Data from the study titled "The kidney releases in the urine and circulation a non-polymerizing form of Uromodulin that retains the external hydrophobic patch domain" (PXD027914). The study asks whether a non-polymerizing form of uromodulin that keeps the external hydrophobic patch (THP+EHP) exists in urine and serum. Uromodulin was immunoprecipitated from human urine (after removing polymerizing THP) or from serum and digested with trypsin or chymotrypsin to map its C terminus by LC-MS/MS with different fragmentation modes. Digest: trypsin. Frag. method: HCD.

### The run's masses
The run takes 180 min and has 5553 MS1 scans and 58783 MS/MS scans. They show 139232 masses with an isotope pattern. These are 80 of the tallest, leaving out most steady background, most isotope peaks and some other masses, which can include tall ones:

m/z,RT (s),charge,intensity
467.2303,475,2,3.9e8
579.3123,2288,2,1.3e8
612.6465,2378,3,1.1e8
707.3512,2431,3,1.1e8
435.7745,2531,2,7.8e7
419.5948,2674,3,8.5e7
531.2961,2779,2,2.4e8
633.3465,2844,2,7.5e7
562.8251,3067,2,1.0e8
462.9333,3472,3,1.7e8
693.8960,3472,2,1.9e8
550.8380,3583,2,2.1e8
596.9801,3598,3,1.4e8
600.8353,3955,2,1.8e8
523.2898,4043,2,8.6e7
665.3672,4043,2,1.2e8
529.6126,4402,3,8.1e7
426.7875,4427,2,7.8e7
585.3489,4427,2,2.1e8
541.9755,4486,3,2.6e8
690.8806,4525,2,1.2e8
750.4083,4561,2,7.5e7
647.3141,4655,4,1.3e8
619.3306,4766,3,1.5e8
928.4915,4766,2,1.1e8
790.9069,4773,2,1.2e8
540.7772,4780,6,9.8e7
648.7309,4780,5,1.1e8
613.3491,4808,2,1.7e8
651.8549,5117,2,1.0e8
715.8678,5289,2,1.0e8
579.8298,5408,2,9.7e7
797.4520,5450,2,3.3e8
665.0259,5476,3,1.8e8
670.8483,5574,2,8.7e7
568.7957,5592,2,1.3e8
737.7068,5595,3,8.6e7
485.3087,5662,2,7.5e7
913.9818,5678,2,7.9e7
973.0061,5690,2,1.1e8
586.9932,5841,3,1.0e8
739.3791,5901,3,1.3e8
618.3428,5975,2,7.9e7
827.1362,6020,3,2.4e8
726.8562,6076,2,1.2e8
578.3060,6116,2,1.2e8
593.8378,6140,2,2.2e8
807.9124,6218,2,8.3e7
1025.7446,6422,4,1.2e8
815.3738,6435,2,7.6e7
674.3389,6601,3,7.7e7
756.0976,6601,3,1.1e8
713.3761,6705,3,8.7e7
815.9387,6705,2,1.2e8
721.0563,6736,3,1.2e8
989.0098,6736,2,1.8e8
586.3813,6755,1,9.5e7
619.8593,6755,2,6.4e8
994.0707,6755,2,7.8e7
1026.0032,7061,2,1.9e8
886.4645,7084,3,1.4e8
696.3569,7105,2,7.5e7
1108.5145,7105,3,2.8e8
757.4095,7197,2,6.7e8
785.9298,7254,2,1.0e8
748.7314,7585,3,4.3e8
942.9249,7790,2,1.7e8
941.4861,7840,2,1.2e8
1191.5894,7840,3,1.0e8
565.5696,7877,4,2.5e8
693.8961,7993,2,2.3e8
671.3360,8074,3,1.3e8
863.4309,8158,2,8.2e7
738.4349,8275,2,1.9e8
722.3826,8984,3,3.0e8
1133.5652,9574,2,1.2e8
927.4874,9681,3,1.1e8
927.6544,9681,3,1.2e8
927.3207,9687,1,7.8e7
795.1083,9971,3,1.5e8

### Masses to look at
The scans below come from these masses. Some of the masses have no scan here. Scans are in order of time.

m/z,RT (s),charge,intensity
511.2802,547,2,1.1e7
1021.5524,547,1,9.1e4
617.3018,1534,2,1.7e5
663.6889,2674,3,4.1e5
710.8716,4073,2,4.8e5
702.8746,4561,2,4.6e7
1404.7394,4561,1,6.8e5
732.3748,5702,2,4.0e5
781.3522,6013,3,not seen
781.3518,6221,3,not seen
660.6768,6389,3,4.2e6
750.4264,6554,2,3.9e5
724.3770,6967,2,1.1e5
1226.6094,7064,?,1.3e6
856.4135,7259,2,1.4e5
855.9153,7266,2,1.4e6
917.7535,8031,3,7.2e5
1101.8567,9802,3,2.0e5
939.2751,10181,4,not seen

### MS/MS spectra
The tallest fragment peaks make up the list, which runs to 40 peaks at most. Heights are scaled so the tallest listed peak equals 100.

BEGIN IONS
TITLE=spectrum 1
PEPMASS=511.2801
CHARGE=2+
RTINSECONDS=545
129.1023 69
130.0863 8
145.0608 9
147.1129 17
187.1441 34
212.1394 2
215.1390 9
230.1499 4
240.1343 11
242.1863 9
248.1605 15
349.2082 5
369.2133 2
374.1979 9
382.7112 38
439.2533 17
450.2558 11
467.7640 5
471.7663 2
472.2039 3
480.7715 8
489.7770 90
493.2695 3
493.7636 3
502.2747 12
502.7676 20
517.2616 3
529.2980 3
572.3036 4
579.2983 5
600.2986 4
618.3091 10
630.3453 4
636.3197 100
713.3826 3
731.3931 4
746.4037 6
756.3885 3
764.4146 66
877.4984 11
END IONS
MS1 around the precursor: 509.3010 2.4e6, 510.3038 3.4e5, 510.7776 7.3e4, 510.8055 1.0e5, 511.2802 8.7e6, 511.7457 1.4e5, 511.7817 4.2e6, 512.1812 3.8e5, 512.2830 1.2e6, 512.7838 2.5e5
Best match: [Carbamyl]-TLKGETTTK 0.90
Assignments: 636.3197 [y6+], 129.1023 [y1-H2O+], 764.4146 [y7+], 382.7112 [y7++], 502.7676 [prec-NH3++], 147.1129 [y1+], 439.2533 [y8++], 248.1605 [y2+], 502.2747 [prec-H2O++], 240.1343 [b2-H2O+], 450.2558 [y4+], 877.4984 [y8+], 618.3091 [y6-H2O+], 145.0608 [b1+], 374.1979 [y7-NH3++], 242.1863 [LK internal], 130.0863 [y1-NH3+], 746.4037 [y7-H2O+], 349.2082 [y3+], 579.2983 [y5+], 230.1499 [a2+], 572.3036 [b5+], 756.3885 [b7-H2O+], 369.2133 [b3-NH3+]

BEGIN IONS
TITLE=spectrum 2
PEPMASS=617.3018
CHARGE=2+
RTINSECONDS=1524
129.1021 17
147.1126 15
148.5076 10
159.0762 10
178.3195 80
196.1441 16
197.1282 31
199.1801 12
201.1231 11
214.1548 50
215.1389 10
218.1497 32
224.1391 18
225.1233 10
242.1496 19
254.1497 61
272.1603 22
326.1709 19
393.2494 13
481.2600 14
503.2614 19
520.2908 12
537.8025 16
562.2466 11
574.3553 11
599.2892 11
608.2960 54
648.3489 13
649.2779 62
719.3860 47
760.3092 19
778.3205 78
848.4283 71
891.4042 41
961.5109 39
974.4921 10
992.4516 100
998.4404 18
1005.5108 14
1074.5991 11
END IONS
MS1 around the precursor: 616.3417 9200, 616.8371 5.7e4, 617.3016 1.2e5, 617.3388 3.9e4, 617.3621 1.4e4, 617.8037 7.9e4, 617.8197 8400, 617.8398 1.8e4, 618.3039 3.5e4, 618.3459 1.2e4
Best match: QLTLESNDDAK 0.99
Assignments: 992.4516 [y9+], 778.3205 [y7+], 649.2779 [y6+], 608.2960 [prec-H2O++], 214.1548 [a2+], 891.4042 [y8+], 218.1497 [y2+], 197.1282 [LT-H2O internal], 760.3092 [y7-H2O+], 326.1709 [b3-NH3+], 242.1496 [b2+], 998.4404 [b9-H2O+], 224.1391 [b2-H2O+], 129.1021 [y1-H2O+], 147.1126 [y1+], 562.2466 [y5+], 201.1231 [y2-NH3+], 215.1389 [LT internal], 225.1233 [b2-NH3+]

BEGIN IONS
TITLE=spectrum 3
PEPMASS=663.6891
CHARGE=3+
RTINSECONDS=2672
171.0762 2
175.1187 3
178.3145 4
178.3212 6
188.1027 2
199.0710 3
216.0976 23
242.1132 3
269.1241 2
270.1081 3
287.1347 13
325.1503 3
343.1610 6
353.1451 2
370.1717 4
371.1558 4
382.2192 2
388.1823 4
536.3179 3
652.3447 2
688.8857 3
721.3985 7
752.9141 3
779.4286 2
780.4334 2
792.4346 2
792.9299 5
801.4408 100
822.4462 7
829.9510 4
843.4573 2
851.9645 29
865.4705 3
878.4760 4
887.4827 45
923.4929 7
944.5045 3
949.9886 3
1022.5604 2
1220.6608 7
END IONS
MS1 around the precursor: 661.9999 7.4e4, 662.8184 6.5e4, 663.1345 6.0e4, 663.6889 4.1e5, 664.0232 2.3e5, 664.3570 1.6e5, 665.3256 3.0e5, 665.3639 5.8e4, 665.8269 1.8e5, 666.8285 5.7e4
Best match: TNATPQRPTVTTGQYVVR 0.99
Assignments: 801.4408 [y14++], 887.4827 [y16++], 851.9645 [y15++], 216.0976 [b2+], 287.1347 [b3+], 721.3985 [y6+], 1220.6608 [y11+], 923.4929 [y8+], 822.4462 [y7+], 792.9299 [y14-NH3++], 878.4760 [y16-H2O++], 388.1823 [b4+], 371.1558 [b4-NH3+], 370.1717 [b4-H2O+], 175.1187 [y1+], 944.5045 [y17++], 688.8857 [y12++], 536.3179 [y4+], 199.0710 [b2-NH3+], 270.1081 [b3-NH3+], 752.9141 [y13++], 269.1241 [b3-H2O+], 382.2192 [PQR internal], 843.4573 [y15-NH3++], 188.1027 [a2+], 792.4346 [y14-H2O++], 1022.5604 [y9+]

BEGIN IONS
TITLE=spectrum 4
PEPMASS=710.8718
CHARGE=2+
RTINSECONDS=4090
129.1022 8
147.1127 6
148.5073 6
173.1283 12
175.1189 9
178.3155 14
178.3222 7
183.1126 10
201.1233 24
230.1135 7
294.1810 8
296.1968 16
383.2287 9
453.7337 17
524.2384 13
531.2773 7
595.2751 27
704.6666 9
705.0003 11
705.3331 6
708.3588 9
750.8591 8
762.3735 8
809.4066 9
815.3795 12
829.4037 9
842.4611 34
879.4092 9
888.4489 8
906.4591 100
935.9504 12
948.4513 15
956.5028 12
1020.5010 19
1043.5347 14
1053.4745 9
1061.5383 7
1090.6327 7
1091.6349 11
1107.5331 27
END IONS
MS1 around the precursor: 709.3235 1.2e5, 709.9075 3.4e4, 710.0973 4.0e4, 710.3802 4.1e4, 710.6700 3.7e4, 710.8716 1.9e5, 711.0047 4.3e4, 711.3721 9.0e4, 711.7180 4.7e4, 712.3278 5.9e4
Best match: LSLSNPTIATM[Oxidation]EK 0.99
Assignments: 906.4591 [y8+], 842.4611 [y8-CH4SO+], 1107.5331 [y10+], 595.2751 [y5+], 201.1233 [b2+], 1020.5010 [y9+], 453.7337 [y8++], 296.1968 [b3-H2O+], 1043.5347 [y10-CH4SO+], 524.2384 [y4+], 173.1283 [a2+], 956.5028 [y9-CH4SO+], 183.1126 [b2-H2O+], 809.4066 [y7+], 708.3588 [y6+], 383.2287 [b4-H2O+], 888.4489 [y8-H2O+], 129.1022 [y1-H2O+], 531.2773 [y5-CH4SO+], 147.1127 [y1+]

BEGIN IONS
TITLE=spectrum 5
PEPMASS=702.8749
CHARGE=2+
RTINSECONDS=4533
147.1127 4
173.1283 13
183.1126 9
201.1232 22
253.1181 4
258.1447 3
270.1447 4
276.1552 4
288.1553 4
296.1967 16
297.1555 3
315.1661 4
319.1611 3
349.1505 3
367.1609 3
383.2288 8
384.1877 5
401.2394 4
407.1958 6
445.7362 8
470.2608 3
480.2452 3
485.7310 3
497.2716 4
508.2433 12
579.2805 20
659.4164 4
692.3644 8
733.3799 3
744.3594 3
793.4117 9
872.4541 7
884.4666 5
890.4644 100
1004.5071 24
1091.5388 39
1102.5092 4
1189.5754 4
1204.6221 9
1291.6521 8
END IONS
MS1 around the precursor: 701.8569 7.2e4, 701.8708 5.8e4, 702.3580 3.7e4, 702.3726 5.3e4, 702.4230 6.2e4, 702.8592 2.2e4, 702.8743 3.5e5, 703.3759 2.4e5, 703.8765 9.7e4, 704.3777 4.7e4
Compared with scan 4, the neutral mass is about 15.99 Da lighter. Recurring here: that scan's b2+ and y1+. Shifted by that mass: that scan's y4+ to 508.2433, y5+ to 579.2805, y6+ to 692.3644, y7+ to 793.4117, y8+ to 890.4644.
Best match: LSLSNPTIATMEK 0.99
Assignments: 890.4644 [y8+], 1091.5388 [y10+], 1004.5071 [y9+], 201.1232 [b2+], 579.2805 [y5+], 296.1967 [b3-H2O+], 173.1283 [a2+], 508.2433 [y4+], 1204.6221 [y11+], 793.4117 [y7+], 183.1126 [b2-H2O+], 445.7362 [y8++], 1291.6521 [y12+], 692.3644 [y6+], 383.2288 [b4-H2O+], 872.4541 [y8-H2O+], 407.1958 [y3+], 276.1552 [y2+], 497.2716 [b5-H2O+], 401.2394 [b4+], 315.1661 [LSN internal], 270.1447 [SLS-H2O internal], 288.1553 [SLS internal], 147.1127 [y1+], 297.1555 [LSN-H2O internal], 258.1447 [y2-H2O+]

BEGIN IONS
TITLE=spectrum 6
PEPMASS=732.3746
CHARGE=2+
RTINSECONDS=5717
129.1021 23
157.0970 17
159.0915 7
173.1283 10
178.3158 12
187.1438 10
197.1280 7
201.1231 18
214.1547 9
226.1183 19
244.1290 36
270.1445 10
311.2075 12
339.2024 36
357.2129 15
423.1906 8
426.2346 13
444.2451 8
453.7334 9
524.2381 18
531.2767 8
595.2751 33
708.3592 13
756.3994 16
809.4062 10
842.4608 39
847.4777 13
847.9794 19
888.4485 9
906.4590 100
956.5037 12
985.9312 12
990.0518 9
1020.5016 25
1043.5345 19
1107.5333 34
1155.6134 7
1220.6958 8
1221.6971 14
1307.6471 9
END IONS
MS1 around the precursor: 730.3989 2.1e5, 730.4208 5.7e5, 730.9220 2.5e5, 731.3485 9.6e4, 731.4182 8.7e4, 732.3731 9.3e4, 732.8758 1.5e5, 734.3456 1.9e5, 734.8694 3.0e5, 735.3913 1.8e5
Relative to scan 4, the neutral mass is about 43.01 Da heavier. The peaks in common include scan 4's y4+, y5+, y6+, y7+, y8+, y8++, y9+ and y10+. Moved by the same mass: that scan's b2+ to 244.1290.
Best match: [Carbamyl]-LSLSNPTIATM[Oxidation]EK 0.85
Assignments: 906.4590 [y8+], 842.4608 [y8-CH4SO+], 339.2024 [b3-H2O+], 244.1290 [b2+], 1107.5333 [y10+], 595.2751 [y5+], 1020.5016 [y9+], 129.1021 [a1+], 1043.5345 [y10-CH4SO+], 226.1183 [b2-H2O+], 524.2381 [y4+], 201.1231 [SL internal], 157.0970 [b1+], 357.2129 [b3+], 708.3592 [y6+], 426.2346 [b4-H2O+], 956.5037 [y9-CH4SO+], 173.1283 [SL-CO internal], 809.4062 [y7+], 1307.6471 [y12+], 453.7334 [y8++], 888.4485 [y8-H2O+], 423.1906 [y3+], 531.2767 [y5-CH4SO+], 444.2451 [b4+]

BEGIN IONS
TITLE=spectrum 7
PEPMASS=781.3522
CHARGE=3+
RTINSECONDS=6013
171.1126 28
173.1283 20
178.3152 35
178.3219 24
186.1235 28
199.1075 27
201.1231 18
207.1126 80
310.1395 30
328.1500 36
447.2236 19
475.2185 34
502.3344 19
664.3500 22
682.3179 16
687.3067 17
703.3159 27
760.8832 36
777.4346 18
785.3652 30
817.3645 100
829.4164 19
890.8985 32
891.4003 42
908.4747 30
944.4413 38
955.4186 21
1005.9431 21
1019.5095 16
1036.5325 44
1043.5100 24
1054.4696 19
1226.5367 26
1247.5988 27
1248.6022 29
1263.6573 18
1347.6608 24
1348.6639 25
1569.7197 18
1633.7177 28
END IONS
Best match: none found

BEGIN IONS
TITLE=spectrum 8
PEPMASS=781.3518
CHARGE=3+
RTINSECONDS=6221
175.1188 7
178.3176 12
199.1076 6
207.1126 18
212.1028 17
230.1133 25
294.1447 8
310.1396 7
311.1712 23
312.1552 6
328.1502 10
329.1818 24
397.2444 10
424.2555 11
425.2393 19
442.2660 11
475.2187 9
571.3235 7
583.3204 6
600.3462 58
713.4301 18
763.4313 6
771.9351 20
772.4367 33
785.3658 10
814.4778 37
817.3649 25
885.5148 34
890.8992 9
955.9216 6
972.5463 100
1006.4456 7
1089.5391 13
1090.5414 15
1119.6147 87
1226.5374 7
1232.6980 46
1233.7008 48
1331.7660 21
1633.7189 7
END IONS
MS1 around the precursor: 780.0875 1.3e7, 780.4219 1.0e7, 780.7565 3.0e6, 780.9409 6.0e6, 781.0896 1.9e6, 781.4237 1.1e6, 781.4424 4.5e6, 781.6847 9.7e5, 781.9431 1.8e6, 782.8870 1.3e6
Best match: not identified

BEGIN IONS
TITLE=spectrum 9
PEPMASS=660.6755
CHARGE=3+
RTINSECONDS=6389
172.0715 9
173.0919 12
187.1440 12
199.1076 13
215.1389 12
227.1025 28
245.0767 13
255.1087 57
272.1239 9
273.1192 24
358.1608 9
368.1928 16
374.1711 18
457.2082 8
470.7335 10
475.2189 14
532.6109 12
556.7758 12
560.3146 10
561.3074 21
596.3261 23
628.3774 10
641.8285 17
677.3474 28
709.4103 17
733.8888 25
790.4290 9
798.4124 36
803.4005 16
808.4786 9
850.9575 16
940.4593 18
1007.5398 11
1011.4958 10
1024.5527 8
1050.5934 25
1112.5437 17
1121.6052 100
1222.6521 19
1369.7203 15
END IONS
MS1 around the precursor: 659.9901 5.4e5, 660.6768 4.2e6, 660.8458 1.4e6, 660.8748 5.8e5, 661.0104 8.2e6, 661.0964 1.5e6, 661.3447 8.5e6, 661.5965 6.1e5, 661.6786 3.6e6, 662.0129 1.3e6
Best match: GVDELLAAVTAHQDGASVAR 0.99
Assignments: 677.3474 [y14++], 733.8888 [y15++], 940.4593 [y9+], 1112.5437 [y11+], 641.8285 [y13++], 803.4005 [y8+], 556.7758 [y11++], 1011.4958 [y10+], 470.7335 [y9++], 560.3146 [y6+], 790.4290 [y16++], 272.1239 [b3+], 358.1608 [DEL internal]
Another precursor seems to contribute: NGTLPEFTPSEVLGHINR, 3+, precursor 661.01. Ions: 172.0715 [b2+], 273.1192 [b3+], 596.3261 [y5+], 709.4103 [y6+], 808.4786 [y7+], 1024.5527 [y9+], 1121.6052 [y10+], 1222.6521 [y11+], 1369.7203 [y12+]

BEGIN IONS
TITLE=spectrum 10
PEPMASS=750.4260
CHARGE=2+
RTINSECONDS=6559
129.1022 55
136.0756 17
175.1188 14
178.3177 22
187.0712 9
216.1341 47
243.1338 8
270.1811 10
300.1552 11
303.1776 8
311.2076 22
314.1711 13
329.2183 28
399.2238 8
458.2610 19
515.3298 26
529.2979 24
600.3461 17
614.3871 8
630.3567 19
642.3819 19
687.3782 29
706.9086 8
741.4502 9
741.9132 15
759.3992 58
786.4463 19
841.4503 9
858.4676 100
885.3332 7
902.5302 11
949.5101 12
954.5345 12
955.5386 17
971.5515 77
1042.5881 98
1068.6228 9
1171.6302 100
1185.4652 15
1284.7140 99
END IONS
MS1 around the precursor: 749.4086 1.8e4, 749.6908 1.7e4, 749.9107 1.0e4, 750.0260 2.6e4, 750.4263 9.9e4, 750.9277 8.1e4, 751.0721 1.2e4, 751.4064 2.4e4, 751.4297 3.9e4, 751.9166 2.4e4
Best match: SKLEALVEDLVQR 0.99
Assignments: 858.4676 [y7+], 1171.6302 [y10+], 1284.7140 [y11+], 1042.5881 [y9+], 971.5515 [y8+], 759.3992 [y6+], 216.1341 [b2+], 329.2183 [b3+], 515.3298 [y4+], 529.2979 [b5+], 311.2076 [b3-H2O+], 630.3567 [y5+], 458.2610 [b4+], 642.3819 [b6+], 741.9132 [prec-NH3++], 175.1188 [y1+], 314.1711 [LEA internal], 741.4502 [b7+], 243.1338 [LE internal], 614.3871 [a6+], 303.1776 [y2+], 706.9086 [y12++]

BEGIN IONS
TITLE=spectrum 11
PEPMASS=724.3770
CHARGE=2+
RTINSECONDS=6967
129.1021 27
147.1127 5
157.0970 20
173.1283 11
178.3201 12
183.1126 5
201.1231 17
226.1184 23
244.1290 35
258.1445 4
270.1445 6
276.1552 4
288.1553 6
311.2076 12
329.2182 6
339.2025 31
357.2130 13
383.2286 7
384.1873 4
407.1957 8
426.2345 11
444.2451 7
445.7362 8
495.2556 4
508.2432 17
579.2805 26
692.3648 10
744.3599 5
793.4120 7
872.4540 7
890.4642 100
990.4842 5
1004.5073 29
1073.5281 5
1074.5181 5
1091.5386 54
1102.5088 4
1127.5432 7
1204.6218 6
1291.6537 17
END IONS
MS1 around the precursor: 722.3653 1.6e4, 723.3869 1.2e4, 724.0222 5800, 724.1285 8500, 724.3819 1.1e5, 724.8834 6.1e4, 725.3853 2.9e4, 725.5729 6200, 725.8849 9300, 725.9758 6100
Relative to scan 6, the neutral mass is about 16.00 Da lighter. The peaks in common include that scan's b1+, b2+, b3+ and b4+. Shifted by that mass: that scan's y3+ to 407.1957, y4+ to 508.2432, y5+ to 579.2805, y6+ to 692.3648, y7+ to 793.4120.
Best match: [Carbamyl]-LSLSNPTIATMEK 0.85
Assignments: 890.4642 [y8+], 1091.5386 [y10+], 244.1290 [b2+], 339.2025 [b3-H2O+], 1004.5073 [y9+], 129.1021 [a1+], 579.2805 [y5+], 226.1184 [b2-H2O+], 157.0970 [b1+], 201.1231 [SL internal], 1291.6537 [y12+], 508.2432 [y4+], 357.2130 [b3+], 426.2345 [b4-H2O+], 173.1283 [SL-CO internal], 692.3648 [y6+], 407.1957 [y3+], 445.7362 [y8++], 444.2451 [b4+], 383.2286 [PTIA internal], 872.4540 [y8-H2O+], 793.4120 [y7+], 1204.6218 [y11+], 288.1553 [SLS internal], 270.1445 [SLS-H2O internal], 329.2182 [a3+], 1074.5181 [y10-NH3+], 147.1127 [y1+], 1073.5281 [y10-H2O+], 183.1126 [SL-H2O internal], 258.1445 [y2-H2O+], 276.1552 [y2+]

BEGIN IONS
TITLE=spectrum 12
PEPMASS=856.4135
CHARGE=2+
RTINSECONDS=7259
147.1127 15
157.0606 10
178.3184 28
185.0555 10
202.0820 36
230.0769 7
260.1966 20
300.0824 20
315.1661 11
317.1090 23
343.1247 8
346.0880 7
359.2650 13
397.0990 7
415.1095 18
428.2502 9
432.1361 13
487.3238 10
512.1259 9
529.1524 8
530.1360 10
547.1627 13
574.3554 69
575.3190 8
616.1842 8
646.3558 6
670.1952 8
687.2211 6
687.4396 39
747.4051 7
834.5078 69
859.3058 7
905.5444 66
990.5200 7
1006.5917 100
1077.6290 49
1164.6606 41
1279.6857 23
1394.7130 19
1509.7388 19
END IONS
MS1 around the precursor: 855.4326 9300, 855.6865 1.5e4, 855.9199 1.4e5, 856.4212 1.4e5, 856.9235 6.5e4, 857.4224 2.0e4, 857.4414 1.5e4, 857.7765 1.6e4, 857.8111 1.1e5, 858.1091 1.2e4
Best match: SNDDDSATAFISQVIK selected as M+1 0.99
Assignments: 1006.5917 [y9+], 834.5078 [y7+], 574.3554 [y5+], 905.5444 [y8+], 1077.6290 [y10+], 1164.6606 [y11+], 687.4396 [y6+], 202.0820 [b2+], 317.1090 [b3+], 1279.6857 [y12+], 260.1966 [y2+], 300.0824 [b3-NH3+], 1394.7130 [y13+], 1509.7388 [y14+], 415.1095 [b4-NH3+], 147.1127 [y1+], 432.1361 [b4+], 547.1627 [b5+], 359.2650 [y3+], 315.1661 [SQV internal], 185.0555 [b2-NH3+], 487.3238 [y4+], 530.1360 [b5-NH3+], 428.2502 [ISQV internal], 616.1842 [b6-H2O+], 529.1524 [b5-H2O+], 230.0769 [ND internal], 346.0880 [DDD internal], 859.3058 [b9-H2O+], 687.2211 [b7-H2O+]

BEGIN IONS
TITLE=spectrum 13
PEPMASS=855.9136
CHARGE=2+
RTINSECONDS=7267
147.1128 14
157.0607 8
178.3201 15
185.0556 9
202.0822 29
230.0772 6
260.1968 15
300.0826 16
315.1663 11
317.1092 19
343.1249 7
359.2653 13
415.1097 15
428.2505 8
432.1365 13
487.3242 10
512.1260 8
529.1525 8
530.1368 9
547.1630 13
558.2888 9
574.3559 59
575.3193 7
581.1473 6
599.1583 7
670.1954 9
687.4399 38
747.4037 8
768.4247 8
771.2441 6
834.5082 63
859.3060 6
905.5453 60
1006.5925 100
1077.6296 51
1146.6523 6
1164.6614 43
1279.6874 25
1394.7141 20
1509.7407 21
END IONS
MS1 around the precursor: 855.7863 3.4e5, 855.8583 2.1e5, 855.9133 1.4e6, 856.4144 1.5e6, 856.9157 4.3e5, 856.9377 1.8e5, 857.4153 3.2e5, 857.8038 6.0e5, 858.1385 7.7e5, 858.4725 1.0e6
Best match: SNDDDSATAFISQVIK 0.99
Assignments: 1006.5925 [y9+], 834.5082 [y7+], 905.5453 [y8+], 574.3559 [y5+], 1077.6296 [y10+], 1164.6614 [y11+], 687.4399 [y6+], 202.0822 [b2+], 1279.6874 [y12+], 1509.7407 [y14+], 1394.7141 [y13+], 317.1092 [b3+], 300.0826 [b3-NH3+], 260.1968 [y2+], 415.1097 [b4-NH3+], 147.1128 [y1+], 359.2653 [y3+], 547.1630 [b5+], 432.1365 [b4+], 315.1663 [SQV internal], 487.3242 [y4+], 185.0556 [b2-NH3+], 530.1368 [b5-NH3+], 428.2505 [ISQV internal], 529.1525 [b5-H2O+], 859.3060 [b9-H2O+], 1146.6523 [y11-H2O+], 230.0772 [ND internal]

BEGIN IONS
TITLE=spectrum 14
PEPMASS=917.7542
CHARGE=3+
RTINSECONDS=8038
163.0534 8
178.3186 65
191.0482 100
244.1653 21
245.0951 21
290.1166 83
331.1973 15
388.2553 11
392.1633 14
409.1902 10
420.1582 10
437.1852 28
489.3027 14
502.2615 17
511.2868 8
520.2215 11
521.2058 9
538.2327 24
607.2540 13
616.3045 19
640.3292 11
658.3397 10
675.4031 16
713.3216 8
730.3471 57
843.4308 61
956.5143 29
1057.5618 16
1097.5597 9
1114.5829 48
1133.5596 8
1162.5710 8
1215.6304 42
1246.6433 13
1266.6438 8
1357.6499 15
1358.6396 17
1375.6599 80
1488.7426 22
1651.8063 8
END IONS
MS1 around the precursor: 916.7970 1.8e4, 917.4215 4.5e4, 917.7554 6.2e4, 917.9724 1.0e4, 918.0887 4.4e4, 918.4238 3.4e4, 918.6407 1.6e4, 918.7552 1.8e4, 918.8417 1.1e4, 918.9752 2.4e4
Best match: unidentified

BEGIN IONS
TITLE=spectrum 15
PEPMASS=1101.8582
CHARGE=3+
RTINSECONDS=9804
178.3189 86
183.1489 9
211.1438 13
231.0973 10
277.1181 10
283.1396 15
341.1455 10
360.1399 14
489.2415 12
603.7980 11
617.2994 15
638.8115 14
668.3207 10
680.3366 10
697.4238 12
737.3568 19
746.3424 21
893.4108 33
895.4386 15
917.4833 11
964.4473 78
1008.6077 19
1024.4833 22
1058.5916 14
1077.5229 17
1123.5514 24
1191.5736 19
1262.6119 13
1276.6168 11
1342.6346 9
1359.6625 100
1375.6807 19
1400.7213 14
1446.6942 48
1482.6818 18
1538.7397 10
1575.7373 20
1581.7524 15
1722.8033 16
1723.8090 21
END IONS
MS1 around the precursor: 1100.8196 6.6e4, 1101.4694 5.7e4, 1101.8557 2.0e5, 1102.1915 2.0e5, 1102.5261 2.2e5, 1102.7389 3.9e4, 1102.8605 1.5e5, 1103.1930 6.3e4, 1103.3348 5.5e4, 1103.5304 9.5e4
Best match: [Carbamyl]-YPHLANGVEVTEEVFESPANIAFEQAENR 0.45
Assignments: 1359.6625 [y12+], 964.4473 [y8+], 1446.6942 [y13+], 893.4108 [y7+], 1123.5514 [b10+], 1024.4833 [b9+], 1723.8090 [y15+ isotope], 746.3424 [y6+], 1575.7373 [y14+], 1191.5736 [y10+], 1482.6818 [b13+], 1077.5229 [y9+], 1722.8033 [y15+], 617.2994 [y5+], 1581.7524 [b14+], 895.4386 [b8+], 283.1396 [PAN internal], 360.1399 [TEE internal], 1262.6119 [y11+], 489.2415 [y4+], 603.7980 [b11-H2O++], 680.3366 [y12++], 277.1181 [FE internal], 231.0973 [TE internal], 668.3207 [b12-H2O++], 1342.6346 [y12-NH3+]

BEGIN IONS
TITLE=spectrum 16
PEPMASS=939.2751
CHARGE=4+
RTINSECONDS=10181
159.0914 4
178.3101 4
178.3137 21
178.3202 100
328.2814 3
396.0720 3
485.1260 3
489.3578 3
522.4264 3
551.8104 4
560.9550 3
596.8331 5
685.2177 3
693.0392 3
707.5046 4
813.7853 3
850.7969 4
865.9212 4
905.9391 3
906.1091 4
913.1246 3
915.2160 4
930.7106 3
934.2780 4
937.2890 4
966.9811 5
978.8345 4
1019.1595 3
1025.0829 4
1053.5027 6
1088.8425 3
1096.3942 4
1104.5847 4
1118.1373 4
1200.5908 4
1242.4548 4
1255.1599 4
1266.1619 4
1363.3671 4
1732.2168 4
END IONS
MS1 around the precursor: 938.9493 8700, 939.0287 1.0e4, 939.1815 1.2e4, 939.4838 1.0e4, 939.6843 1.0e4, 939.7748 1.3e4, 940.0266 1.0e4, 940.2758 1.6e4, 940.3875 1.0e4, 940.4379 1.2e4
Best match: unassigned

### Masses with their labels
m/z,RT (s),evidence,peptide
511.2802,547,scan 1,[Carbamyl]-TLKGETTTK
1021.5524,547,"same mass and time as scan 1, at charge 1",[Carbamyl]-TLKGETTTK
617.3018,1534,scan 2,QLTLESNDDAK
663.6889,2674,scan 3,TNATPQRPTVTTGQYVVR
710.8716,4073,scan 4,LSLSNPTIATM[Oxidation]EK
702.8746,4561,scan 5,LSLSNPTIATMEK
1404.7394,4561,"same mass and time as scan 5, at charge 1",LSLSNPTIATMEK
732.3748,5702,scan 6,[Carbamyl]-LSLSNPTIATM[Oxidation]EK
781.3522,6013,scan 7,unlabelled
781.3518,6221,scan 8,unlabelled
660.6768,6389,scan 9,GVDELLAAVTAHQDGASVAR
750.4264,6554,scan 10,SKLEALVEDLVQR
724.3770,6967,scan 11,[Carbamyl]-LSLSNPTIATMEK
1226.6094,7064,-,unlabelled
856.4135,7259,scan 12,SNDDDSATAFISQVIK selected as M+1
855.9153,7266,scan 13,SNDDDSATAFISQVIK
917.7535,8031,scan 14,unlabelled
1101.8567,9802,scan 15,[Carbamyl]-YPHLANGVEVTEEVFESPANIAFEQAENR (only a guess)
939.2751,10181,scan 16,unlabelled